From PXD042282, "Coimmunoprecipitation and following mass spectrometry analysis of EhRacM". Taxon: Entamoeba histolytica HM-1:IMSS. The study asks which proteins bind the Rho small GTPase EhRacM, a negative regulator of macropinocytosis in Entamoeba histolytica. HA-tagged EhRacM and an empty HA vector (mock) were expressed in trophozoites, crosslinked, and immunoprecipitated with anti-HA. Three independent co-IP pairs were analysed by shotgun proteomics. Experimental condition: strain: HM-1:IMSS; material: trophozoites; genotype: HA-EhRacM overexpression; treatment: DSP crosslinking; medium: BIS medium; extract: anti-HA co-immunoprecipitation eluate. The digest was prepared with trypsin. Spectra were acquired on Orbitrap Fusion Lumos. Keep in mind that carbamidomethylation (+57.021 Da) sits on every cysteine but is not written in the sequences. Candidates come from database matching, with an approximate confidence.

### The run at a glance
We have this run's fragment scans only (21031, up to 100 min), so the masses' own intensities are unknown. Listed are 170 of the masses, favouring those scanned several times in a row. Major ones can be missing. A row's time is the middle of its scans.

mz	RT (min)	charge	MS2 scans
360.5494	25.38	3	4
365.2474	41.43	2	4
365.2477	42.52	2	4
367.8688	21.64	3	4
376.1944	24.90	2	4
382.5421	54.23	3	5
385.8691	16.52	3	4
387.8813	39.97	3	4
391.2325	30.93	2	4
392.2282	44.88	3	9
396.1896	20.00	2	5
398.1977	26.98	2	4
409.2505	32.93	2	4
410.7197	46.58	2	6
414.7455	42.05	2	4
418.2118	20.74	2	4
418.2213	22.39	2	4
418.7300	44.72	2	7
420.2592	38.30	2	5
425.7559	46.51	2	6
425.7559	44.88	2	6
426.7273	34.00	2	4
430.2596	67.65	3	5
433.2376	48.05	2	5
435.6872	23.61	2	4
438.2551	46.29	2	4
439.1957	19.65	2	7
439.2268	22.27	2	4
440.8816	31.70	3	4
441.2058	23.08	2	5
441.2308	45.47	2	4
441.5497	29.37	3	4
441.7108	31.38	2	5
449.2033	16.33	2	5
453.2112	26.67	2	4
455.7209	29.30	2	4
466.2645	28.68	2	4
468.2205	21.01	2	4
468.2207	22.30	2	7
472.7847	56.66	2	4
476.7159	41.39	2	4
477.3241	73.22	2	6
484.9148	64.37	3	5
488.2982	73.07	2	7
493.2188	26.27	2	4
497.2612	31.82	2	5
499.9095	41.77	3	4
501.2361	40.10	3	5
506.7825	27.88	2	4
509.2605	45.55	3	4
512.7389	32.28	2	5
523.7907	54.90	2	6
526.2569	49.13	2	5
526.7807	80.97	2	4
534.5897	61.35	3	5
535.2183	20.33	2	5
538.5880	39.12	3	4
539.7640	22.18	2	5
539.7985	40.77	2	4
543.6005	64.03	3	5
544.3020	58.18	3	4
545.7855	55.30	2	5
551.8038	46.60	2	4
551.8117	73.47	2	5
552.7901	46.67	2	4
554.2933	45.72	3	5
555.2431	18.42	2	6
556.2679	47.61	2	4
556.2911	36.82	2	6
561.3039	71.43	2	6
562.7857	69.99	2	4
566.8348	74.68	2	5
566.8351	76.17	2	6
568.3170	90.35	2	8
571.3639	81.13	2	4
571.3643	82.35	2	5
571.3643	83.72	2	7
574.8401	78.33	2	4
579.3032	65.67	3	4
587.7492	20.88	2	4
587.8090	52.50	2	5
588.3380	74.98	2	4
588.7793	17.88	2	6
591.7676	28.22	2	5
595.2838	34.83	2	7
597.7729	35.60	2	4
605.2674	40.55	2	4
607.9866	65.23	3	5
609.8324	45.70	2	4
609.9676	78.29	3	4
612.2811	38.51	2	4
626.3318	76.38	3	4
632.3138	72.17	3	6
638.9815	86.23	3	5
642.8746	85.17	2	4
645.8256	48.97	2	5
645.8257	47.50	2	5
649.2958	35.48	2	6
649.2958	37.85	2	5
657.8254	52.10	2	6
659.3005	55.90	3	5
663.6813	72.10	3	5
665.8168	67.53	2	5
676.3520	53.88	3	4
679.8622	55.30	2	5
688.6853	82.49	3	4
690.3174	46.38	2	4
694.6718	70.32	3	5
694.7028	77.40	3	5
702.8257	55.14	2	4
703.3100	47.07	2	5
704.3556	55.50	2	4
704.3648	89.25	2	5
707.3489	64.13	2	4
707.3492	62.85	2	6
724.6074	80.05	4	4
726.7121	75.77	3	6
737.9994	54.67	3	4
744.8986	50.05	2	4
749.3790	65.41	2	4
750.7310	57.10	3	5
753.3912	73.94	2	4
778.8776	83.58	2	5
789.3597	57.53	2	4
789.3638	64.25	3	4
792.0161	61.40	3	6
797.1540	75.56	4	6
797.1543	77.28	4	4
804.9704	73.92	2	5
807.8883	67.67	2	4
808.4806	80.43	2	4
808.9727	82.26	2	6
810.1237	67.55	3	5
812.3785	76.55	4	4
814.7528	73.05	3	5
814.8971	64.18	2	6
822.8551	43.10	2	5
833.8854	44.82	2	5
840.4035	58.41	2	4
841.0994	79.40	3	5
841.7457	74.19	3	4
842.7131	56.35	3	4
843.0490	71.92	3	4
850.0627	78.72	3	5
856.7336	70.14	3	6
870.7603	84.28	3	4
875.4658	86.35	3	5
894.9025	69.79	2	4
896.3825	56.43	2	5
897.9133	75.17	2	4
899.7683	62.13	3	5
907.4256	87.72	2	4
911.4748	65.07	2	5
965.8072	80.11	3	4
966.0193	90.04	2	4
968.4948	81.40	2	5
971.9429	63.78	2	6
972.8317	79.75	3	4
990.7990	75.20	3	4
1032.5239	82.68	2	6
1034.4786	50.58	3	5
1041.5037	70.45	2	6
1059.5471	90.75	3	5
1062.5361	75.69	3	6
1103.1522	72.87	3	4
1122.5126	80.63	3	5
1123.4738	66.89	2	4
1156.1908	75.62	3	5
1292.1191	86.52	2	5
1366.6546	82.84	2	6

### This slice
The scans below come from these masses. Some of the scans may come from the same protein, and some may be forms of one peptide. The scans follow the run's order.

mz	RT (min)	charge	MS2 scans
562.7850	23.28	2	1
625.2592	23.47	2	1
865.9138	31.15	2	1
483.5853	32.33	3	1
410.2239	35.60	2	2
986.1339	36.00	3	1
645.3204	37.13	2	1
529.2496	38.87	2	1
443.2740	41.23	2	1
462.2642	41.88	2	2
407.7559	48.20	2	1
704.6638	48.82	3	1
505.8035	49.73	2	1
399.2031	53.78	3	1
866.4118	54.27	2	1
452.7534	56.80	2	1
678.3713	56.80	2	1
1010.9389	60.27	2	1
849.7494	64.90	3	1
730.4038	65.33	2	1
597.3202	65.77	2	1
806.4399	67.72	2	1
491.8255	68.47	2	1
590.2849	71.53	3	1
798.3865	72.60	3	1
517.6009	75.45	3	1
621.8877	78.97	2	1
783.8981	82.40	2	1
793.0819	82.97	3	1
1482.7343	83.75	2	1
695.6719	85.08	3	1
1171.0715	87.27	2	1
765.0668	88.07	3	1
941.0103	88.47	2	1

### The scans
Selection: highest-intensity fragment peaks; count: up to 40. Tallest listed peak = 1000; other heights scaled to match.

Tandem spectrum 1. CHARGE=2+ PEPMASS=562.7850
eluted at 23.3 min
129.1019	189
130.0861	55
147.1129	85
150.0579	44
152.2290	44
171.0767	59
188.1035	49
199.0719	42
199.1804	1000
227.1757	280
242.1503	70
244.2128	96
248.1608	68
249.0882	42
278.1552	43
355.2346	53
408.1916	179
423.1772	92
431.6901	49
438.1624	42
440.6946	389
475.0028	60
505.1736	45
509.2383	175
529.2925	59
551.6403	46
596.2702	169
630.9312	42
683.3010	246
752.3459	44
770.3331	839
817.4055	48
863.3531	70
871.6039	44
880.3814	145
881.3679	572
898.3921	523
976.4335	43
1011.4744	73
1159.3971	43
Fragment ions: 147.1129 -> y1; 248.1608 -> y2; 408.1916 -> y3; 509.2383 -> y4; 596.2702 -> y5; 683.3010 -> y6; 770.3331 -> y7; 898.3921 -> y8; 1011.4744 -> y9; 227.1757 -> b2; 355.2346 -> b3; 529.2925 -> b5; 129.1019 -> y1-18; 130.0861 -> y1-17; 880.3814 -> y8-18; 881.3679 -> y8-17; 440.6946 -> y8-18(2+); 199.1804 -> a2; 242.1503 -> internal LQ
Possible sequences:
* LLQSSSTCTK (prob. 99%)

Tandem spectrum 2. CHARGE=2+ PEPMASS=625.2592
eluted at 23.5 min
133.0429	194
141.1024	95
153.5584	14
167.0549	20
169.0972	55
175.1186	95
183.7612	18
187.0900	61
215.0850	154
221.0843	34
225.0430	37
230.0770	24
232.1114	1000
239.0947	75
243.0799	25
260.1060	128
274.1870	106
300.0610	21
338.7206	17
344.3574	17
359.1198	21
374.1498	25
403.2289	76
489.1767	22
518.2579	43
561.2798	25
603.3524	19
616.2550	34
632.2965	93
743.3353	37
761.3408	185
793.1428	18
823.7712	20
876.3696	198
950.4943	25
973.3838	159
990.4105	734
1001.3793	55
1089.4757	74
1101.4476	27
Fragment ions: 175.1186 -> y1; 274.1870 -> y2; 403.2289 -> y3; 518.2579 -> y4; 632.2965 -> y5; 761.3408 -> y6; 876.3696 -> y7; 990.4105 -> y8; 1089.4757 -> y9; 260.1060 -> b2; 374.1498 -> b3; 489.1767 -> b4; 743.3353 -> y6-18; 973.3838 -> y8-17; 133.0429 -> a1; 232.1114 -> a2; 616.2550 -> precursor-18(2+); 230.0770 -> internal ND; 359.1198 -> internal NDE
Possible sequences:
* CVNDENDEVR (prob. 99%)

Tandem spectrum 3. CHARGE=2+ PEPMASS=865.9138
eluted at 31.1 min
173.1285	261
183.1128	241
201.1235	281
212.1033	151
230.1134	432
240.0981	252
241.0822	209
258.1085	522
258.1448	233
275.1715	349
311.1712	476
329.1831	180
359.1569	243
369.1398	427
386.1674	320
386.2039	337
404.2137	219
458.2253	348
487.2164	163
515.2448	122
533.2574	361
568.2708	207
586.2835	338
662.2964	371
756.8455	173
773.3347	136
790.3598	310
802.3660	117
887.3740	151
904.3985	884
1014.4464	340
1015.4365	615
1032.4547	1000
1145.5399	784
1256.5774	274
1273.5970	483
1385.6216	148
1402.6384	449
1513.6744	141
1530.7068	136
Fragment ions: 275.1715 -> y2; 404.2137 -> y3; 533.2574 -> y4; 662.2964 -> y5; 790.3598 -> y6; 904.3985 -> y7; 1032.4547 -> y8; 1145.5399 -> y9; 1273.5970 -> y10; 1402.6384 -> y11; 1530.7068 -> y12; 201.1235 -> b2; 329.1831 -> b3; 458.2253 -> b4; 586.2835 -> b5; 258.1448 -> y2-17; 386.2039 -> y3-18; 515.2448 -> y4-18; 773.3347 -> y6-17; 887.3740 -> y7-17; 1014.4464 -> y8-18; 1015.4365 -> y8-17; 1256.5774 -> y10-17; 1385.6216 -> y11-17; 1513.6744 -> y12-17; 756.8455 -> y12-18(2+); 183.1128 -> b2-18; 311.1712 -> b3-18; 568.2708 -> b5-18; 173.1285 -> a2; 212.1033 -> internal TQ-18; 230.1134 -> internal TQ; 240.0981 -> internal QE-18; 258.1085 -> internal QE; 359.1569 -> internal TQE; 386.1674 -> internal QEQ; 487.2164 -> internal TQEQ
Possible sequences:
* VTQEQIQNQEEEQK (prob. 99%)

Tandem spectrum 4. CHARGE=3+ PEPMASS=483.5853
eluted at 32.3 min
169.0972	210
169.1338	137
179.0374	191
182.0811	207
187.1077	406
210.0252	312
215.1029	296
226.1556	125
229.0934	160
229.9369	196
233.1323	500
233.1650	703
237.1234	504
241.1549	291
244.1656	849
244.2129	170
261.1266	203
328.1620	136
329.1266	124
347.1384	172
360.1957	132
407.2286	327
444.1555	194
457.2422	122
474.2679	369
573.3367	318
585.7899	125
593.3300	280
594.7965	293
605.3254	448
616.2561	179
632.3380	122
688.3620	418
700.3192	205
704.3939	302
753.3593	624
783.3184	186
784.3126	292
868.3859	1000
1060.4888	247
Fragment ions: 474.2679 -> y4; 573.3367 -> y5; 688.3620 -> y6; 1060.4888 -> y9; 594.7965 -> y10(2+); 632.3380 -> b5; 457.2422 -> y4-17; 585.7899 -> y10-18(2+); 233.1650 -> a2; 328.1620 -> internal VNN
Possible sequences:
* FIKNEEDVNNVK (prob. 99%)
Probably mixed in: VDCSVYPK (2+), giving 215.1029 -> b2; 244.1656 -> y2; 407.2286 -> y3; 593.3300 -> y5; 753.3593 -> y6; 868.3859 -> y7

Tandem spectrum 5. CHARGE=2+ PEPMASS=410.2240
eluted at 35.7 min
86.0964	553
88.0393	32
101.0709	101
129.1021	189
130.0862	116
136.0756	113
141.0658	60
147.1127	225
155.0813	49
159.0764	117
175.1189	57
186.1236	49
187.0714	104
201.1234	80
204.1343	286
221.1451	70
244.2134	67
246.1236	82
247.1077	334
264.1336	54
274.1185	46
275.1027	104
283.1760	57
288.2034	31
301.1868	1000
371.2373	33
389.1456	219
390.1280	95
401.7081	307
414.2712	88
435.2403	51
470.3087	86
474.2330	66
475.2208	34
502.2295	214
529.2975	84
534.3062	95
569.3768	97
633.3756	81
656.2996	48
Fragment ions: 175.1189 -> y1; 288.2034 -> y2; 435.2403 -> y3; 534.3062 -> y4; 633.3756 -> y5; 187.0714 -> b2; 371.2373 -> y3-64; 470.3087 -> y4-64; 569.3768 -> y5-64; 159.0764 -> a2; 401.7081 -> precursor-17(2+); 475.2208 -> internal EVVM(ox); 86.0964 -> immonium L/I
Possible sequences:
* GEVVM(ox)IR (prob. 99%)

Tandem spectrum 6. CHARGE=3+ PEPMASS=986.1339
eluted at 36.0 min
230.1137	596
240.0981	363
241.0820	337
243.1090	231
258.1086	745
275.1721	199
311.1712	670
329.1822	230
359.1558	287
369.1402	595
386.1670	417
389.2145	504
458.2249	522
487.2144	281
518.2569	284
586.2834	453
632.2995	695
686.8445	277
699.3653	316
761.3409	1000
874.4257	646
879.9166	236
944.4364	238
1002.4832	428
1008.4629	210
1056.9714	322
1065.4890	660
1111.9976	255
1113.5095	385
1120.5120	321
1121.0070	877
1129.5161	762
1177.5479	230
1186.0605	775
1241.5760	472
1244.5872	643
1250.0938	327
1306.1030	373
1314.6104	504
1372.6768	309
Relative to scan 3, the neutral mass is about 1225.57 Da heavier. The peaks in common include scan 3's b3, b4, b5 and y2.
Fragment ions: 275.1721 -> y2; 389.2145 -> y3; 518.2569 -> y4; 632.2995 -> y5; 761.3409 -> y6; 874.4257 -> y7; 1002.4832 -> y8; 1244.5872 -> y10; 1372.6768 -> y11; 686.8445 -> y11(2+); 879.9166 -> y14(2+); 944.4364 -> y15(2+); 1008.4629 -> y16(2+); 1065.4890 -> y17(2+); 1129.5161 -> y18(2+); 1186.0605 -> y19(2+); 1250.0938 -> y20(2+); 1314.6104 -> y21(2+); 329.1822 -> b3; 458.2249 -> b4; 586.2834 -> b5; 699.3653 -> b6; 1113.5095 -> y9-17; 1056.9714 -> y17-17(2+); 1120.5120 -> y18-18(2+); 1121.0070 -> y18-17(2+); 1177.5479 -> y19-17(2+); 1241.5760 -> y20-17(2+); 1306.1030 -> y21-17(2+); 311.1712 -> b3-18; 230.1137 -> internal TQ; 240.0981 -> internal QE-18; 243.1090 -> internal QN; 258.1086 -> internal QE; 359.1558 -> internal TQE; 386.1670 -> internal QEQ; 487.2144 -> internal TQEQ
Possible sequences:
* VTQEQIQNQEEEQKNQQIENENQK (prob. 99%)

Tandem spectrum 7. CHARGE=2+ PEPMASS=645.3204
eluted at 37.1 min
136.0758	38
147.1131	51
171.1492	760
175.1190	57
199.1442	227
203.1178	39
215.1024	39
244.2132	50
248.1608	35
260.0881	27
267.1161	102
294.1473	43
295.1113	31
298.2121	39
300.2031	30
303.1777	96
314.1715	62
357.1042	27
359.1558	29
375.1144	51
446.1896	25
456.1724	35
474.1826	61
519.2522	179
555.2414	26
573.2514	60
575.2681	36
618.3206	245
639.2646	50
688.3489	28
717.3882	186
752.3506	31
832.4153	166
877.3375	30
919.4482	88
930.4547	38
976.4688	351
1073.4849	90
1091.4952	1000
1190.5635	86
Fragment ions: 175.1190 -> y1; 303.1777 -> y3; 519.2522 -> y5; 618.3206 -> y6; 717.3882 -> y7; 832.4153 -> y8; 919.4482 -> y9; 976.4688 -> y10; 1091.4952 -> y11; 1190.5635 -> y12; 199.1442 -> b2; 314.1715 -> b3; 573.2514 -> b6; 1073.4849 -> y11-18; 555.2414 -> b6-18; 171.1492 -> a2; 215.1024 -> internal VD; 260.0881 -> internal DGS; 359.1558 -> internal VDGS; 375.1144 -> internal DGSD
Possible sequences:
* VVDGSDVVSEGAR (prob. 99%)

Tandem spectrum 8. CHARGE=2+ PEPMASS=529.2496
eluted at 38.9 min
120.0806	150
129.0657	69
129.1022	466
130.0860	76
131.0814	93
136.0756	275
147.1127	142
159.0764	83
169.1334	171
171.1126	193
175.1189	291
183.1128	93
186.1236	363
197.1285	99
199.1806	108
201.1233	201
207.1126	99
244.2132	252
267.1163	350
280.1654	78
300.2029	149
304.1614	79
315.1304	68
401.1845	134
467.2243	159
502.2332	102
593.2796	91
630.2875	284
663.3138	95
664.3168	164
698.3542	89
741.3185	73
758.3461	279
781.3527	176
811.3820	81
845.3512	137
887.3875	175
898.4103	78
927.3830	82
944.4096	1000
Fragment ions: 175.1189 -> y1; 304.1614 -> y2; 467.2243 -> y3; 630.2875 -> y4; 758.3461 -> y5; 887.3875 -> y6; 944.4096 -> y7; 171.1126 -> b2; 741.3185 -> y5-17; 927.3830 -> y7-17; 315.1304 -> internal GEQ; 136.0756 -> immonium Y
Possible sequences:
* IGEQYYER (prob. 99%)

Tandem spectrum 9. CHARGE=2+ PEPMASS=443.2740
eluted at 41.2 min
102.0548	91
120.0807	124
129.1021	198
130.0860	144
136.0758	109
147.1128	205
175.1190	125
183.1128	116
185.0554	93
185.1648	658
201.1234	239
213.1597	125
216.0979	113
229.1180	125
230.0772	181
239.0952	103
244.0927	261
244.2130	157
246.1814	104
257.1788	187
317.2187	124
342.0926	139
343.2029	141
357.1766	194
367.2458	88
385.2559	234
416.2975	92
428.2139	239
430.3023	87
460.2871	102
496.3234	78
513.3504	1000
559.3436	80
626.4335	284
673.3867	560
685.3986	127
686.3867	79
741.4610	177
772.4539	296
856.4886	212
Fragment ions: 147.1128 -> y1; 246.1814 -> y2; 317.2187 -> y3; 430.3023 -> y4; 559.3436 -> y5; 673.3867 -> y6; 772.4539 -> y7; 213.1597 -> b2; 129.1021 -> y1-18; 130.0860 -> y1-17; 185.1648 -> a2; 357.1766 -> internal NEL; 428.2139 -> internal NELA; 102.0548 -> immonium E
Possible sequences:
* IVNELAVK (prob. 99%)
Probably mixed in: LDNEDDLPLRK (3+), giving 229.1180 -> b2; 416.2975 -> y3; 513.3504 -> y4; 626.4335 -> y5; 741.4610 -> y6; 856.4886 -> y7

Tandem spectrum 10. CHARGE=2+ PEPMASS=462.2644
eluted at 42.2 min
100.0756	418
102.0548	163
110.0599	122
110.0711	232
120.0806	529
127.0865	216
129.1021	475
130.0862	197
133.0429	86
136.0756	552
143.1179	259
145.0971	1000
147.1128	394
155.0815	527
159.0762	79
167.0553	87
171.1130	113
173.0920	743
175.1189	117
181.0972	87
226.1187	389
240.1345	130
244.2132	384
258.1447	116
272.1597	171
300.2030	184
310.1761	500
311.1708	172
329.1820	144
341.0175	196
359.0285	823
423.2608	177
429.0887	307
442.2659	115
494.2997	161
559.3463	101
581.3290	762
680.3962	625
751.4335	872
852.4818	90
Fragment ions: 147.1128 -> y1; 310.1761 -> y2; 423.2608 -> y3; 494.2997 -> y4; 581.3290 -> y5; 680.3962 -> y6; 751.4335 -> y7; 852.4818 -> y8; 173.0920 -> b2; 129.1021 -> y1-18; 130.0862 -> y1-17; 155.0815 -> b2-18; 226.1187 -> b3-18; 145.0971 -> a2; 143.1179 -> internal AV-28; 159.0762 -> internal SA; 171.1130 -> internal AV; 240.1345 -> internal AVS-18; 258.1447 -> internal AVS; 272.1597 -> internal TAV; 329.1820 -> internal AVSA; 136.0756 -> immonium Y
Possible sequences:
* ATAVSALYK (prob. 99%)

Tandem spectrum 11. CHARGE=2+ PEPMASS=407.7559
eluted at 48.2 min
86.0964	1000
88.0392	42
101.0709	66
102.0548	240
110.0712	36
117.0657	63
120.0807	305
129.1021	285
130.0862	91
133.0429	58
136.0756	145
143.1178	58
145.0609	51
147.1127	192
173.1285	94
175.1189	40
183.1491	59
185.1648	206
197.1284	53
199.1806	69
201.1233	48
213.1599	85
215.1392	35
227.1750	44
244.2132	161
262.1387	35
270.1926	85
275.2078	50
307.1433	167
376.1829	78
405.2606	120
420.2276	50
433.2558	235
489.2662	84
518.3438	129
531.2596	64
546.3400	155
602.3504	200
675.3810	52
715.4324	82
Fragment ions: 147.1127 -> y1; 262.1387 -> y2; 376.1829 -> y3; 489.2662 -> y4; 602.3504 -> y5; 715.4324 -> y6; 213.1599 -> b2; 129.1021 -> y1-18; 130.0862 -> y1-17; 185.1648 -> a2; 199.1806 -> internal LL-28; 227.1750 -> internal LL; 86.0964 -> immonium L/I; 88.0392 -> immonium D
Possible sequences:
* VLLLNDK (prob. 99%)
Probably mixed in: RLYLEQICK (3+), giving 270.1926 -> b2; 307.1433 -> y2; 420.2276 -> y3; 433.2558 -> b3; 546.3400 -> b4; 675.3810 -> b5

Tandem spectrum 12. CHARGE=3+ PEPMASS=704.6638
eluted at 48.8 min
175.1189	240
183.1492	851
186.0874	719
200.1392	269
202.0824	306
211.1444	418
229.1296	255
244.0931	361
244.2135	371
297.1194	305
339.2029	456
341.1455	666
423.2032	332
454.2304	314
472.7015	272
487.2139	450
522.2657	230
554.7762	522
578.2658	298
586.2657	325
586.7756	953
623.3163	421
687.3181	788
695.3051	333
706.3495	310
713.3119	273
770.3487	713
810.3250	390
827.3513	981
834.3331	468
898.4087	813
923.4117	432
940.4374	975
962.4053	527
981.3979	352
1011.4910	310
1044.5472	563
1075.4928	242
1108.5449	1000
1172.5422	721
Fragment ions: 175.1189 -> y1; 423.2032 -> y3; 586.2657 -> y4; 687.3181 -> y5; 962.4053 -> y7; 1075.4928 -> y8; 1172.5422 -> y9; 586.7756 -> y9(2+); 487.2139 -> b4; 713.3119 -> b6; 827.3513 -> b7; 940.4374 -> b8; 522.2657 -> y4-64; 623.3163 -> y5-64; 770.3487 -> y6-64; 898.4087 -> y7-64; 472.7015 -> y7-18(2+); 1011.4910 -> y8-64; 1108.5449 -> y9-64; 554.7762 -> y9-64(2+); 578.2658 -> y9-17(2+); 341.1455 -> b3-17; 695.3051 -> b6-18; 810.3250 -> b7-17; 923.4117 -> b8-17; 183.1492 -> internal IP-28; 211.1444 -> internal IP; 244.0931 -> internal NE; 339.2029 -> internal PLQ; 454.2304 -> internal PENI
Possible sequences:
* DKNEPENIPLQM(ox)TYTM(ox)R (prob. 99%)

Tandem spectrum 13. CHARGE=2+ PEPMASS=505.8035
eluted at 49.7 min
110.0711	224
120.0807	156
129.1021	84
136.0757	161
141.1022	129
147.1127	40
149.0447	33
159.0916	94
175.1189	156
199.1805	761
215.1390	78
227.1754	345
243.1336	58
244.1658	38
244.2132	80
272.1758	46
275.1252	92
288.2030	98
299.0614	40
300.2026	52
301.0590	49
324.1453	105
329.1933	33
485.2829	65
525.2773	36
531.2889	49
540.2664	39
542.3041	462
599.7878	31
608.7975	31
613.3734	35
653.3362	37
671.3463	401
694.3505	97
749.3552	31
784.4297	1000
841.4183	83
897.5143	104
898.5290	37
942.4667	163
Fragment ions: 175.1189 -> y1; 485.2829 -> y4; 542.3041 -> y5; 671.3463 -> y6; 784.4297 -> y7; 897.5143 -> y8; 227.1754 -> b2; 525.2773 -> y5-17; 653.3362 -> y6-18; 199.1805 -> a2; 215.1390 -> internal LE-28; 243.1336 -> internal LE
Possible sequences:
* IILEGPNVR (prob. 99%)

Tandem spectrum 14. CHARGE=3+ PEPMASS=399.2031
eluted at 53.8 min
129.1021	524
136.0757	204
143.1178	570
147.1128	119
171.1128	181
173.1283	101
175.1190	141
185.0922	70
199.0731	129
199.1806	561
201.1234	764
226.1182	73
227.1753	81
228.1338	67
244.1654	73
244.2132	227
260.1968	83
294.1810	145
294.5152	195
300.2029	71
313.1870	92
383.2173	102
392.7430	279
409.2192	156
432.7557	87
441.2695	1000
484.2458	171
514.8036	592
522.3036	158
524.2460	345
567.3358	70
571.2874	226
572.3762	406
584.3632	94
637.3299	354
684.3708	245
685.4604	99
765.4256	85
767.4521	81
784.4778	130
Fragment ions: 175.1190 -> y1; 409.2192 -> y3; 524.2460 -> y4; 637.3299 -> y5; 765.4256 -> y6; 383.2173 -> y6(2+); 484.2458 -> y8(2+); 201.1234 -> a2
Possible sequences:
* DLSDKIDSFR (prob. 99%)

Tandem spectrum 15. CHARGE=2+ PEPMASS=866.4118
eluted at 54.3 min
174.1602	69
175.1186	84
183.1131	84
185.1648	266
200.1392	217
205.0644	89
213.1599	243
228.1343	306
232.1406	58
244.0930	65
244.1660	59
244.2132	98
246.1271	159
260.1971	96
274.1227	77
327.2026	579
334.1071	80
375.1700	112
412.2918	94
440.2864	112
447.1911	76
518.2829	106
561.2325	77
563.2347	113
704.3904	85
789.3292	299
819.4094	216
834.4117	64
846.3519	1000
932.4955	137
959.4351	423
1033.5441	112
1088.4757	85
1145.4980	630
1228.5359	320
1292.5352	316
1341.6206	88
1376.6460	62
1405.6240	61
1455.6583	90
Fragment ions: 175.1186 -> y1; 563.2347 -> y4; 789.3292 -> y6; 846.3519 -> y7; 959.4351 -> y8; 1088.4757 -> y9; 1145.4980 -> y10; 1292.5352 -> y11; 1405.6240 -> y12; 213.1599 -> b2; 327.2026 -> b3; 440.2864 -> b4; 1228.5359 -> y11-64; 1341.6206 -> y12-64; 1455.6583 -> y13-64; 185.1648 -> a2; 412.2918 -> a4; 834.4117 -> precursor-64(2+); 200.1392 -> internal IN-28; 205.0644 -> internal M(ox)G; 228.1343 -> internal IN; 334.1071 -> internal M(ox)GE; 375.1700 -> internal NIM(ox); 447.1911 -> internal IM(ox)GE
Possible sequences:
* VINIM(ox)GEIGPECNNR (prob. 99%)

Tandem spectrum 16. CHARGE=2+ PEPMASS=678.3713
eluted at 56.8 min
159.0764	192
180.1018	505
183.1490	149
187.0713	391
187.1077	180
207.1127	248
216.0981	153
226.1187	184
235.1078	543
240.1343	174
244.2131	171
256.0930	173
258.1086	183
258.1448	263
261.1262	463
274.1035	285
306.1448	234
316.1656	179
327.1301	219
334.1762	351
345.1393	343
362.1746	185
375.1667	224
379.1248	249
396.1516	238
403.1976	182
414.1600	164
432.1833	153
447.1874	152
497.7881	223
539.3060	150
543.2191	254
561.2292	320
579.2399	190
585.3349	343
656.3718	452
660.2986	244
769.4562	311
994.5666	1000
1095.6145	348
Fragment ions: 585.3349 -> y5; 656.3718 -> y6; 769.4562 -> y7; 994.5666 -> y9; 497.7881 -> y9(2+); 1095.6145 -> y10; 261.1262 -> b2; 362.1746 -> b3; 539.3060 -> y10-18(2+); 334.1762 -> a3; 240.1343 -> internal APA
Possible sequences:
* LM(ox)TPQIAPAIER (prob. 90%)

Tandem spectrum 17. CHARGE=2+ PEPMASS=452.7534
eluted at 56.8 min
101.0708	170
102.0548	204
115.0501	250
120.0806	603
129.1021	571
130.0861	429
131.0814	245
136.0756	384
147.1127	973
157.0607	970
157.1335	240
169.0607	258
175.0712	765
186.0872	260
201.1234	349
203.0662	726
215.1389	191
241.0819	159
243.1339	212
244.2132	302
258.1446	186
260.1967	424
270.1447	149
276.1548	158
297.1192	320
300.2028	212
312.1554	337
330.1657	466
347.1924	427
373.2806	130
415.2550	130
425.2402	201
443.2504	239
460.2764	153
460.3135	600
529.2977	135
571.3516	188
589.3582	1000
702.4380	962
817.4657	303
Fragment ions: 147.1127 -> y1; 260.1967 -> y2; 373.2806 -> y3; 460.3135 -> y4; 589.3582 -> y5; 702.4380 -> y6; 817.4657 -> y7; 203.0662 -> b2; 129.1021 -> y1-18; 130.0861 -> y1-17; 175.0712 -> a2; 201.1234 -> internal SL; 215.1389 -> internal IE-28; 243.1339 -> internal IE; 312.1554 -> internal IES-18; 330.1657 -> internal IES; 443.2504 -> internal IESL; 102.0548 -> immonium E
Possible sequences:
* SDIESLIK (prob. 99%)

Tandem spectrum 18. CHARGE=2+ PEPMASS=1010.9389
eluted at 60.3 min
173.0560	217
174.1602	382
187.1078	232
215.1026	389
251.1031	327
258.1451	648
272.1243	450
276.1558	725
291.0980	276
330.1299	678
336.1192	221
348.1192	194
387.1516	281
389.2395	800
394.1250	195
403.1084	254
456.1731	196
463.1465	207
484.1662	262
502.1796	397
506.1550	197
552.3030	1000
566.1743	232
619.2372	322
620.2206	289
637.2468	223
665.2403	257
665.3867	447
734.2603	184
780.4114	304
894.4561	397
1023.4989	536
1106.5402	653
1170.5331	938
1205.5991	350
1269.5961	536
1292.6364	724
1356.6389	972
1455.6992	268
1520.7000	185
Fragment ions: 276.1558 -> y2; 389.2395 -> y3; 552.3030 -> y4; 665.3867 -> y5; 780.4114 -> y6; 894.4561 -> y7; 1023.4989 -> y8; 1170.5331 -> y9; 1269.5961 -> y10; 1356.6389 -> y11; 173.0560 -> b2; 272.1243 -> b3; 387.1516 -> b4; 502.1796 -> b5; 665.2403 -> b6; 258.1451 -> y2-18; 1106.5402 -> y9-64; 1205.5991 -> y10-64; 1292.6364 -> y11-64; 1455.6992 -> y12-64; 484.1662 -> b5-18; 734.2603 -> b7-18; 637.2468 -> a6; 187.1078 -> internal SV; 215.1026 -> internal DV; 251.1031 -> internal YS; 330.1299 -> internal DVD; 394.1250 -> internal DDY; 506.1550 -> internal M(ox)END
Possible sequences:
* GDVDDYSVM(ox)ENDLYIEK (prob. 99%)

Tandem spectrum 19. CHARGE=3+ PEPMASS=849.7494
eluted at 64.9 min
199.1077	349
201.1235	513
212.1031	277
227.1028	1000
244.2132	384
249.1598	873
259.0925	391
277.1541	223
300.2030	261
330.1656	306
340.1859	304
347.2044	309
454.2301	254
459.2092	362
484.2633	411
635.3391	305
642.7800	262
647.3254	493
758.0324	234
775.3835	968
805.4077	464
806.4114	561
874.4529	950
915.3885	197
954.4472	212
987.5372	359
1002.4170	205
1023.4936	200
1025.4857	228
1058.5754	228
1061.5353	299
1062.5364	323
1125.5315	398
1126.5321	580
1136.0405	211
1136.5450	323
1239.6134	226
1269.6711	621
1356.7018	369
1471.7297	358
Fragment ions: 347.2044 -> y3; 484.2633 -> y4; 647.3254 -> y5; 775.3835 -> y6; 874.4529 -> y7; 987.5372 -> y8; 1058.5754 -> y9; 1269.6711 -> y11; 635.3391 -> y11(2+); 1356.7018 -> y12; 1471.7297 -> y13; 1136.0405 -> y20(2+); 277.1541 -> b2; 1136.5450 -> b20(2+); 249.1598 -> a2; 199.1077 -> internal PE-28; 212.1031 -> internal PN; 227.1028 -> internal PE; 340.1859 -> internal LPE; 454.2301 -> internal PEIN
Possible sequences:
* YLPEINSCVDSPNALVQYHATR (prob. 99%)

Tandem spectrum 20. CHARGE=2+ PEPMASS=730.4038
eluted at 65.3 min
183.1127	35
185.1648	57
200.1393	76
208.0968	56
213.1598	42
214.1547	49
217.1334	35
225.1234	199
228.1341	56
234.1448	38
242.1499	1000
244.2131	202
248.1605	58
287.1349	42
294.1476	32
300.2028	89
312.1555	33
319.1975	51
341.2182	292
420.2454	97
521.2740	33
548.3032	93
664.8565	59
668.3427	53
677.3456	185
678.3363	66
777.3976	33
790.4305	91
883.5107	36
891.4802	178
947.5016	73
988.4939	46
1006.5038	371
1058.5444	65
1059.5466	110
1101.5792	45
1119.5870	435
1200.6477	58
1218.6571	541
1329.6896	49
Fragment ions: 248.1605 -> y2; 319.1975 -> y3; 420.2454 -> y4; 548.3032 -> y5; 677.3456 -> y6; 790.4305 -> y7; 891.4802 -> y8; 1006.5038 -> y9; 1119.5870 -> y10; 1218.6571 -> y11; 242.1499 -> b2; 341.2182 -> b3; 988.4939 -> y9-18; 1101.5792 -> y10-18; 1200.6477 -> y11-18; 1329.6896 -> y12-17; 664.8565 -> y12-18(2+); 225.1234 -> b2-17; 214.1547 -> a2; 185.1648 -> internal VL-28; 200.1393 -> internal QV-28; 213.1598 -> internal VL; 228.1341 -> internal QV
Possible sequences:
* IQVLDTIEQTATK (prob. 99%)

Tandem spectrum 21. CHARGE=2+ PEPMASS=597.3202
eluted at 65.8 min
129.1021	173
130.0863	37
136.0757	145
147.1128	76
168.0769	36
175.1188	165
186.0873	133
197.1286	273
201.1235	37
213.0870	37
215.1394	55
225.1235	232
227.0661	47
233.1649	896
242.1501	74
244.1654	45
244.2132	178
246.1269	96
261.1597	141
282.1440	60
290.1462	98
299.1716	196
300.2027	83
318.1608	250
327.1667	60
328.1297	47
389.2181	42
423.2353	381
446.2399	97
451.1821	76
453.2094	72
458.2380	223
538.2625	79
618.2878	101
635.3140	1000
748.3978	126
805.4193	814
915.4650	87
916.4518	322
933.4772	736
Fragment ions: 175.1188 -> y1; 423.2353 -> y3; 538.2625 -> y4; 635.3140 -> y5; 318.1608 -> y5(2+); 748.3978 -> y6; 805.4193 -> y7; 933.4772 -> y8; 261.1597 -> b2; 389.2181 -> b3; 446.2399 -> b4; 618.2878 -> y5-17; 915.4650 -> y8-18; 916.4518 -> y8-17; 458.2380 -> y8-18(2+); 233.1649 -> a2; 186.0873 -> internal QG; 213.0870 -> internal PD; 242.1501 -> internal IQ; 299.1716 -> internal IQG
Possible sequences:
* FIQGLPDTFR (prob. 99%)

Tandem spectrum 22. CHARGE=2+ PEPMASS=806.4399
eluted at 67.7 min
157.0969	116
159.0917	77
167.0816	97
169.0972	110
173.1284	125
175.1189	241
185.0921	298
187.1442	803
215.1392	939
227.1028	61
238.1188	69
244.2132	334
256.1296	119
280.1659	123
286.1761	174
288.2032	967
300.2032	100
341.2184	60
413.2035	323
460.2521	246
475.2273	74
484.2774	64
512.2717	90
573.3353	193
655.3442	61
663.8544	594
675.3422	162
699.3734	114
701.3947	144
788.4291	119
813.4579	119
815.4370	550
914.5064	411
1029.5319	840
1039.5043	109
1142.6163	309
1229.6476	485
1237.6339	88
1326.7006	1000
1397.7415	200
Fragment ions: 175.1189 -> y1; 288.2032 -> y2; 460.2521 -> y4; 573.3353 -> y5; 701.3947 -> y6; 815.4370 -> y7; 914.5064 -> y8; 1029.5319 -> y9; 1142.6163 -> y10; 1229.6476 -> y11; 1326.7006 -> y12; 663.8544 -> y12(2+); 1397.7415 -> y13; 699.3734 -> y13(2+); 215.1392 -> b2; 286.1761 -> b3; 655.3442 -> y12-17(2+); 187.1442 -> a2; 157.0969 -> internal PS-28; 167.0816 -> internal PS-18; 169.0972 -> internal AP; 185.0921 -> internal PS; 238.1188 -> internal APS-18; 256.1296 -> internal APS; 413.2035 -> internal PSID; 512.2717 -> internal PSIDV
Possible sequences:
* TLAPSIDVNQIGDIR (prob. 99%)

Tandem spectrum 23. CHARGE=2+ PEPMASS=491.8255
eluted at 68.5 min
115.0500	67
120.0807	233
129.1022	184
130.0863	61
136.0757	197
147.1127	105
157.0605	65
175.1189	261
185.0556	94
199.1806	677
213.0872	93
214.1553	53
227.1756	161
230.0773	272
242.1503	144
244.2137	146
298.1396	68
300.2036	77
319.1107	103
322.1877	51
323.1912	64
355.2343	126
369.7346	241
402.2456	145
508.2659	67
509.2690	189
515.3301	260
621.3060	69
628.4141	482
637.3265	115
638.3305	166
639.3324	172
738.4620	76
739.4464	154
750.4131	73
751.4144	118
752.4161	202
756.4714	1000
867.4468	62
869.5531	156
Fragment ions: 175.1189 -> y1; 402.2456 -> y3; 515.3301 -> y4; 628.4141 -> y5; 756.4714 -> y6; 869.5531 -> y7; 227.1756 -> b2; 355.2343 -> b3; 739.4464 -> y6-17; 199.1806 -> a2; 214.1553 -> internal IQ-28; 242.1503 -> internal IQ
Possible sequences:
* IIQLINLR (prob. 99%)

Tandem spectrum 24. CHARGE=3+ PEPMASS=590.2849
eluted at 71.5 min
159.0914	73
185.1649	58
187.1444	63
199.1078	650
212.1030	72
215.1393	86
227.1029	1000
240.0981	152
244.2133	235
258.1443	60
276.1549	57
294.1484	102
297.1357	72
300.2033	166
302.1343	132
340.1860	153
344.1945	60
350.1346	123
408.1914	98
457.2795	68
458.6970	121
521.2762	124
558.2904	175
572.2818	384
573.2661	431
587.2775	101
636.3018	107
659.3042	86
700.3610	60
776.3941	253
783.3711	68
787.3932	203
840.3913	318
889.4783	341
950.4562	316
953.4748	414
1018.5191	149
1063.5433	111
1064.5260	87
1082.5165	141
Fragment ions: 276.1549 -> y2; 587.2775 -> y5; 700.3610 -> y6; 787.3932 -> y7; 950.4562 -> y8; 1063.5433 -> y9; 258.1443 -> y2-18; 240.0981 -> b2-18
Possible sequences:
* EQFSDVLYSISHSEK (prob. 90%)

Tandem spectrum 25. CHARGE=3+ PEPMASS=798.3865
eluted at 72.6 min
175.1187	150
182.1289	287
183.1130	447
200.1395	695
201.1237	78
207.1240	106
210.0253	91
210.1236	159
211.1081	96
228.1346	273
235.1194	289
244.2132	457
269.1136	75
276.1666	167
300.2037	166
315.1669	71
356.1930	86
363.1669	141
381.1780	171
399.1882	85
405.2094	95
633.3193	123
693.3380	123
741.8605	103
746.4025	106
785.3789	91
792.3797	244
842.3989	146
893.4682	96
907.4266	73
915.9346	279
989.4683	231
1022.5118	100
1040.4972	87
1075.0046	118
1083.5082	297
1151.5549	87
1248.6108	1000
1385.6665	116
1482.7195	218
Fragment ions: 175.1187 -> y1; 276.1666 -> y2; 405.2094 -> y3; 633.3193 -> y5; 746.4025 -> y6; 893.4682 -> y7; 1022.5118 -> y8; 1151.5549 -> y9; 1248.6108 -> y10; 1385.6665 -> y11; 693.3380 -> y11(2+); 1482.7195 -> y12; 741.8605 -> y12(2+); 785.3789 -> y13(2+); 842.3989 -> y14(2+); 915.9346 -> y15(2+); 989.4683 -> y16(2+); 1083.5082 -> y18(2+); 228.1346 -> b2; 315.1669 -> b3; 907.4266 -> y15-17(2+); 1075.0046 -> y18-17(2+); 210.1236 -> b2-18; 211.1081 -> b2-17; 399.1882 -> b4-17; 200.1395 -> a2; 792.3797 -> precursor-18(3+); 207.1240 -> internal PH-28; 235.1194 -> internal PH
Possible sequences:
* QVSTFFNSPHPEEFLVEETR (prob. 99%)

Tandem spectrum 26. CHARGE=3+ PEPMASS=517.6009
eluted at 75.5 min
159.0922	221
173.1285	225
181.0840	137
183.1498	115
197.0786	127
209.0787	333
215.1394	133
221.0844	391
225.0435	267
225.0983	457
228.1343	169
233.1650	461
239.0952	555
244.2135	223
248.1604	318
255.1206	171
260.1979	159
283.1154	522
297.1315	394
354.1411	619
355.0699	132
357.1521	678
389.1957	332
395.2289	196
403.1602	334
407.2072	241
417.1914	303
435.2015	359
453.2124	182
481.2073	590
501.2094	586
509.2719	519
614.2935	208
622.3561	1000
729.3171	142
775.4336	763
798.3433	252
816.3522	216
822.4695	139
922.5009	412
Fragment ions: 248.1604 -> y2; 395.2289 -> y3; 509.2719 -> y4; 622.3561 -> y5; 822.4695 -> y7; 225.0983 -> b2; 354.1411 -> b3; 501.2094 -> b4; 614.2935 -> b5; 729.3171 -> b6; 816.3522 -> b7; 798.3433 -> b7-18
Possible sequences:
* SHEFIDSIINFTK (prob. 99%)

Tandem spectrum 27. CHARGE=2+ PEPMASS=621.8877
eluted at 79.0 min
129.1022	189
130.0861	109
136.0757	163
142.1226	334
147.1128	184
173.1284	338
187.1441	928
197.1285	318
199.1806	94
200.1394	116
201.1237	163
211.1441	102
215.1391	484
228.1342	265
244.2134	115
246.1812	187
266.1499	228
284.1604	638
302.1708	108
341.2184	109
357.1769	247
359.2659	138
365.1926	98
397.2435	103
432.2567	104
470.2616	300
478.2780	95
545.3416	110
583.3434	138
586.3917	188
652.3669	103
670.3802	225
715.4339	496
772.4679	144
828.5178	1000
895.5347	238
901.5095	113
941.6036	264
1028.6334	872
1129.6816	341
Fragment ions: 147.1128 -> y1; 246.1812 -> y2; 359.2659 -> y3; 586.3917 -> y5; 715.4339 -> y6; 828.5178 -> y7; 941.6036 -> y8; 1028.6334 -> y9; 1129.6816 -> y10; 215.1391 -> b2; 302.1708 -> b3; 129.1022 -> y1-18; 130.0861 -> y1-17; 197.1285 -> b2-18; 284.1604 -> b3-18; 397.2435 -> b4-18; 187.1441 -> a2; 173.1284 -> internal SI-28; 200.1394 -> internal NL-28; 201.1237 -> internal SI; 228.1342 -> internal NL; 341.2184 -> internal NLI; 357.1769 -> internal LEN; 470.2616 -> internal ILEN
Possible sequences:
* ITSILENLIVK (prob. 99%)

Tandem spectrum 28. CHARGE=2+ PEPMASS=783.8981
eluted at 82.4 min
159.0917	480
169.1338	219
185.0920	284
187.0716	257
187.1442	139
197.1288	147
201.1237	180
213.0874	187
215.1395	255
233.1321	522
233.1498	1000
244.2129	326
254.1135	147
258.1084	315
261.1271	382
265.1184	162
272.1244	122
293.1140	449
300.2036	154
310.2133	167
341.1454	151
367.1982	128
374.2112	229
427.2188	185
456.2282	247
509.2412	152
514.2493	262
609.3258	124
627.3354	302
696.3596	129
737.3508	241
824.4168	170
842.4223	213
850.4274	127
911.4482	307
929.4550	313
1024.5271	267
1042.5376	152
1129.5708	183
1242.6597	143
Fragment ions: 233.1498 -> y2; 185.0920 -> b2; 272.1244 -> b3; 514.2493 -> b5; 627.3354 -> b6; 842.4223 -> b8; 929.4550 -> b9; 1042.5376 -> b10; 215.1395 -> y2-18; 254.1135 -> b3-18; 367.1982 -> b4-18; 609.3258 -> b6-18; 696.3596 -> b7-18; 824.4168 -> b8-18; 911.4482 -> b9-18; 1024.5271 -> b10-18; 201.1237 -> internal SL; 265.1184 -> internal YE-28; 293.1140 -> internal YE; 427.2188 -> internal PSLE
Possible sequences:
* SPSLELSQSLYETL (prob. 99%)

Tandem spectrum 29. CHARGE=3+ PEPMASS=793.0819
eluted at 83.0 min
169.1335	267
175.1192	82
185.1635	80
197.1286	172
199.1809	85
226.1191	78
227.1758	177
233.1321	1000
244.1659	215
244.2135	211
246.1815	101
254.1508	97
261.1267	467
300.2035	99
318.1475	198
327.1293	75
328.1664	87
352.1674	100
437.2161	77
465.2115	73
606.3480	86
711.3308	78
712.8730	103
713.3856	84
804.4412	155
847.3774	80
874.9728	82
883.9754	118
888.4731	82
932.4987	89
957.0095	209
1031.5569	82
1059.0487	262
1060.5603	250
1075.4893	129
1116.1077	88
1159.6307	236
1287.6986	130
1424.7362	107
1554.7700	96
Fragment ions: 246.1815 -> y2; 804.4412 -> y7; 932.4987 -> y8; 1060.5603 -> y9; 1159.6307 -> y10; 1287.6986 -> y11; 1424.7362 -> y12; 712.8730 -> y12(2+); 957.0095 -> y16(2+); 1059.0487 -> y18(2+); 261.1267 -> b2; 318.1475 -> b3; 465.2115 -> b4; 874.9728 -> y15-17(2+); 197.1286 -> b2-64; 254.1508 -> b3-64; 233.1321 -> a2; 352.1674 -> internal GFF
Possible sequences:
* M(ox)LGFFVIEHQVQQTTENIVK (prob. 99%)

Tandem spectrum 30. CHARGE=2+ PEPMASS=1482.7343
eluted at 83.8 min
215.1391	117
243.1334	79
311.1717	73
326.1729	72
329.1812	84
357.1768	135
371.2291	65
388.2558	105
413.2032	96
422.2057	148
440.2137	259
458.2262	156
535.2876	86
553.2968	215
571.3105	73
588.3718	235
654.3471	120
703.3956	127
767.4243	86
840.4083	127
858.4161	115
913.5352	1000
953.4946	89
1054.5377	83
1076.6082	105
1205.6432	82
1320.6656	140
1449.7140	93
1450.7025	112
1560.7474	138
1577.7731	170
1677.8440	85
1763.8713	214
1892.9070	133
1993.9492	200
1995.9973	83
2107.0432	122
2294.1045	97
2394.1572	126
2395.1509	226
Fragment ions: 388.2558 -> y3; 588.3718 -> y5; 703.3956 -> y6; 913.5352 -> y8; 1076.6082 -> y9; 1205.6432 -> y10; 1320.6656 -> y11; 1449.7140 -> y12; 1577.7731 -> y13; 1763.8713 -> y15; 1892.9070 -> y16; 1993.9492 -> y17; 2107.0432 -> y18; 2394.1572 -> y21; 243.1334 -> b2; 357.1768 -> b3; 458.2262 -> b4; 571.3105 -> b5; 858.4161 -> b8; 371.2291 -> y3-17; 1560.7474 -> y13-17; 440.2137 -> b4-18; 553.2968 -> b5-18; 654.3471 -> b6-18; 840.4083 -> b8-18; 953.4946 -> b9-18; 1054.5377 -> b10-18; 215.1391 -> a2; 329.1812 -> a3; 326.1729 -> internal PLD; 413.2032 -> internal PLDS; 2395.1509 -> y21 iso1
Possible sequences:
* EINTITGELTESVQEDEYPLDSIQIK (prob. 99%)

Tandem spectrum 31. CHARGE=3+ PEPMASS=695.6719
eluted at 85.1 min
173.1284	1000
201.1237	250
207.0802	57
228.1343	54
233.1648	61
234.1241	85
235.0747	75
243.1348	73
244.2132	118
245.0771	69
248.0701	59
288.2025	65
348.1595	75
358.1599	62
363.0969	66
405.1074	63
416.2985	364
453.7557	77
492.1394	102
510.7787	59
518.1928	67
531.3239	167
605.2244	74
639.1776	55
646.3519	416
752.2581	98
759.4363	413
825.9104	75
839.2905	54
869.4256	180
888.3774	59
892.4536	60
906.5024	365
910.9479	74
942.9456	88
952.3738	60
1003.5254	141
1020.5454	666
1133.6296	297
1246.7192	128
Fragment ions: 416.2985 -> y3; 531.3239 -> y4; 646.3519 -> y5; 759.4363 -> y6; 906.5024 -> y7; 453.7557 -> y7(2+); 1020.5454 -> y8; 510.7787 -> y8(2+); 1133.6296 -> y9; 1246.7192 -> y10; 825.9104 -> y13(2+); 869.4256 -> y14(2+); 942.9456 -> y15(2+); 201.1237 -> b2; 348.1595 -> b3; 839.2905 -> b7; 952.3738 -> b8; 1003.5254 -> y8-17; 910.9479 -> y15-64(2+); 888.3774 -> b8-64; 173.1284 -> a2; 207.0802 -> internal M(ox)S-28; 228.1343 -> internal IN; 235.0747 -> internal M(ox)S; 243.1348 -> internal EL; 245.0771 -> internal DE; 248.0701 -> internal SC; 358.1599 -> internal DEL; 363.0969 -> internal SCD; 405.1074 -> internal CDE; 492.1394 -> internal SCDE; 518.1928 -> internal CDEL
Possible sequences:
* SLM(ox)SCDELINFIDDLRK (prob. 99%)

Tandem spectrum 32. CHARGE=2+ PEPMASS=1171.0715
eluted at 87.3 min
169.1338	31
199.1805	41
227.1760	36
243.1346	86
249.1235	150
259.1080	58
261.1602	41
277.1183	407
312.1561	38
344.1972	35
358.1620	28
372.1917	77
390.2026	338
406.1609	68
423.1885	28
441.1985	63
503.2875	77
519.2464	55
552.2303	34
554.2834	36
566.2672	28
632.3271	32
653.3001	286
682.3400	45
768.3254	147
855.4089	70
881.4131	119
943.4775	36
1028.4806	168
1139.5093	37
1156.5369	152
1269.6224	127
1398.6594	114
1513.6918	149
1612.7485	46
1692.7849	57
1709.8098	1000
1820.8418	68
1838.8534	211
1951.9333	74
Fragment ions: 566.2672 -> y4; 653.3001 -> y5; 768.3254 -> y6; 881.4131 -> y7; 1028.4806 -> y8; 1156.5369 -> y9; 1269.6224 -> y10; 1398.6594 -> y11; 1513.6918 -> y12; 1612.7485 -> y13; 1709.8098 -> y14; 855.4089 -> y14(2+); 1838.8534 -> y15; 1951.9333 -> y16; 277.1183 -> b2; 390.2026 -> b3; 503.2875 -> b4; 632.3271 -> b5; 943.4775 -> b8; 1139.5093 -> y9-17; 1692.7849 -> y14-17; 1820.8418 -> y15-18; 259.1080 -> b2-18; 372.1917 -> b3-18; 249.1235 -> a2; 199.1805 -> internal II-28; 227.1760 -> internal II; 243.1346 -> internal IE; 261.1602 -> internal FI; 312.1561 -> internal PVD; 358.1620 -> internal DEL; 441.1985 -> internal EPVD; 554.2834 -> internal PVDEL; 682.3400 -> internal PVDELQ
Possible sequences:
* EFIIEPVDELQFLDSYNNR (prob. 99%)

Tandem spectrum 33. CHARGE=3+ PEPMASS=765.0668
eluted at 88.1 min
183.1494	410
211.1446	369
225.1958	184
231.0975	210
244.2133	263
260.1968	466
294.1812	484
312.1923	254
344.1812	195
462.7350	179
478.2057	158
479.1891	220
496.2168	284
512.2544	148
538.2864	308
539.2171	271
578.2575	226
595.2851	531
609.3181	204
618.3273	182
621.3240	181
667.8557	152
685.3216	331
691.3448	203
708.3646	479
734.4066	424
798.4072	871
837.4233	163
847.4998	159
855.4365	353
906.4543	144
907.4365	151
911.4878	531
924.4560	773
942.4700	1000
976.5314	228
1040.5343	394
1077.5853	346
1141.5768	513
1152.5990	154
Fragment ions: 260.1968 -> y2; 538.2864 -> y4; 685.3216 -> y5; 798.4072 -> y6; 911.4878 -> y7; 1040.5343 -> y8; 1141.5768 -> y9; 496.2168 -> b4; 595.2851 -> b5; 708.3646 -> b6; 855.4365 -> b7; 942.4700 -> b8; 1152.5990 -> b10; 621.3240 -> y5-64; 734.4066 -> y6-64; 976.5314 -> y8-64; 512.2544 -> y8-17(2+); 1077.5853 -> y9-64; 667.8557 -> y11-17(2+); 478.2057 -> b4-18; 479.1891 -> b4-17; 578.2575 -> b5-17; 691.3448 -> b6-17; 837.4233 -> b7-18; 924.4560 -> b8-18; 462.7350 -> b8-18(2+); 618.3273 -> b11-18(2+); 183.1494 -> internal PL-28; 211.1446 -> internal PL; 231.0975 -> internal TE; 294.1812 -> internal PLT-18; 312.1923 -> internal PLT; 344.1812 -> internal LTE; 539.2171 -> internal LM(ox)YD
Possible sequences:
* QTHEVLFSPLTEILM(ox)YDLK (prob. 99%)

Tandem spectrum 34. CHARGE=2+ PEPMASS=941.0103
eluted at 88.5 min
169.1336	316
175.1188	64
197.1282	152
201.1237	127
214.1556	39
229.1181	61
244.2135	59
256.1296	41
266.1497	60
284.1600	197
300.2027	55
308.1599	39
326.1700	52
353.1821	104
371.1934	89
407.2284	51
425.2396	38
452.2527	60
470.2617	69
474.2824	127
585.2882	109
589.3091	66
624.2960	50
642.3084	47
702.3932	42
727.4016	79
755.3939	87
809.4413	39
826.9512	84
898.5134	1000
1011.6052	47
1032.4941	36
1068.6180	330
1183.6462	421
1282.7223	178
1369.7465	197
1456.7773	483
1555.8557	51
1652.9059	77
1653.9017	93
Fragment ions: 175.1188 -> y1; 474.2824 -> y3; 589.3091 -> y4; 702.3932 -> y5; 898.5134 -> y7; 1011.6052 -> y8; 1068.6180 -> y9; 1183.6462 -> y10; 1282.7223 -> y11; 1369.7465 -> y12; 1456.7773 -> y13; 1555.8557 -> y14; 1652.9059 -> y15; 826.9512 -> y15(2+); 229.1181 -> b2; 326.1700 -> b3; 425.2396 -> b4; 308.1599 -> b3-18; 407.2284 -> b4-18; 201.1237 -> a2; 169.1336 -> internal VP-28; 197.1282 -> internal VP; 266.1497 -> internal PVS-18; 284.1600 -> internal PVS; 371.1934 -> internal PVSS; 470.2617 -> internal PVSSV; 585.2882 -> internal PVSSVD; 1653.9017 -> y15 iso1
Possible sequences:
* EVPVSSVDGIPVLDWIR (prob. 99%)

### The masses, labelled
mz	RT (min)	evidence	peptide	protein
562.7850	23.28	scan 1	LLQSSSTCTK	Coatomer subunit gamma (A0A8U0WP21)
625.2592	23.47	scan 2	CVNDENDEVR	Coatomer subunit gamma (A0A8U0WP21)
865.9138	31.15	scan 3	VTQEQIQNQEEEQK	Coatomer subunit gamma (A0A8U0WP21)
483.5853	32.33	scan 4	FIKNEEDVNNVK	Coatomer subunit gamma (A0A8U0WP21)
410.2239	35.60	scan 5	GEVVM(ox)IR	Coatomer subunit gamma (A0A8U0WP21)
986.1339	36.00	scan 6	VTQEQIQNQEEEQKNQQIENENQK	Coatomer subunit gamma (A0A8U0WP21)
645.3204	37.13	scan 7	VVDGSDVVSEGAR	Coatomer subunit gamma (A0A8U0WP21)
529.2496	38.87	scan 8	IGEQYYER	Exocyst complex component sec15, putative (C4LVV5)
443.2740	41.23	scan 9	IVNELAVK	Coatomer subunit gamma (A0A8U0WP21)
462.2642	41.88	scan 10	ATAVSALYK	Coatomer subunit gamma (A0A8U0WP21)
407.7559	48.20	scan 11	VLLLNDK	Dilute domain-containing protein (C4M754)
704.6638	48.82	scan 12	DKNEPENIPLQM(ox)TYTM(ox)R	Coatomer subunit gamma (A0A8U0WP21)
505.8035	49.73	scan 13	IILEGPNVR	Coatomer subunit gamma (A0A8U0WP21)
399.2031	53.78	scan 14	DLSDKIDSFR	Coatomer subunit gamma (A0A8U0WP21)
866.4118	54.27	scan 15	VINIM(ox)GEIGPECNNR	Coatomer subunit gamma (A0A8U0WP21)
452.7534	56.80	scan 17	SDIESLIK	Coatomer subunit gamma (A0A8U0WP21)
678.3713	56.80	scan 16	LM(ox)TPQIAPAIER	Coatomer subunit gamma (A0A8U0WP21)
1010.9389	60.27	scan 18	GDVDDYSVM(ox)ENDLYIEK	Coatomer subunit gamma (A0A8U0WP21)
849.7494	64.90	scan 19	YLPEINSCVDSPNALVQYHATR	Coatomer subunit gamma (A0A8U0WP21)
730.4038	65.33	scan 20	IQVLDTIEQTATK	Coatomer subunit gamma (A0A8U0WP21)
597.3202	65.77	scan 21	FIQGLPDTFR	Coatomer subunit gamma (A0A8U0WP21)
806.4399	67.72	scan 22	TLAPSIDVNQIGDIR	Uncharacterized protein (C4LYZ1)
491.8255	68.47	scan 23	IIQLINLR	Exocyst complex component sec15, putative (C4LVV5)
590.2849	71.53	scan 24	EQFSDVLYSISHSEK	Exocyst complex component sec15, putative (C4LVV5)
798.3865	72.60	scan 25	QVSTFFNSPHPEEFLVEETR	Exocyst complex component sec15, putative (C4LVV5)
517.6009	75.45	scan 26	SHEFIDSIINFTK	Exocyst complex component sec15, putative (C4LVV5)
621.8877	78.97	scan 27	ITSILENLIVK	Dilute domain-containing protein (C4M754)
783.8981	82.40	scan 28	SPSLELSQSLYETL	Coatomer subunit gamma (A0A8U0WP21)
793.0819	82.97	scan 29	M(ox)LGFFVIEHQVQQTTENIVK	Exocyst complex component sec15, putative (C4LVV5)
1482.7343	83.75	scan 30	EINTITGELTESVQEDEYPLDSIQIK	Coatomer subunit gamma (A0A8U0WP21)
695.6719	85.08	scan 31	SLM(ox)SCDELINFIDDLRK	Dilute domain-containing protein (C4M754)
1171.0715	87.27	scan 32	EFIIEPVDELQFLDSYNNR	Uncharacterized protein (C4LYZ1)
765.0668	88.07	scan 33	QTHEVLFSPLTEILM(ox)YDLK	Uncharacterized protein (C4LYZ1)
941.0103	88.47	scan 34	EVPVSSVDGIPVLDWIR	Uncharacterized protein (C4LYZ1)

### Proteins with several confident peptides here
- Scans 1, 2, 3, 4, 5, 6, 7, 9, 10, 12, 13, 14, 15, 16, 17, 18, 19, 20, 21, 28 and 30: 21 peptides of Coatomer subunit gamma (EHI_012500, A0A8U0WP21). These scans cover residues 8-24, 112-121, 131-142, 174-195, 288-297, 303-310, 320-327, 360-382, 447-461, 472-501, 507-516, 572-595, 691-733, 786-798, 810-816 and 835-848 of its 848 residues.
- Scans 8, 23, 24, 25, 26 and 29: 6 peptides of Exocyst complex component sec15, putative (EHI_125680, C4LVV5). These scans cover residues 16-30, 177-184, 296-315, 386-393, 581-593 and 669-688 of its 735 residues.
- Scans 11, 27 and 31: 3 peptides of Dilute domain-containing protein (EHI_192140, C4M754). These scans cover residues 380-396, 477-483 and 504-514 of its 581 residues.
- Scans 22, 32, 33 and 34: 4 peptides of Uncharacterized protein (EHI_118070, C4LYZ1). These scans cover residues 142-160, 170-186, 375-389 and 559-577 of its 767 residues.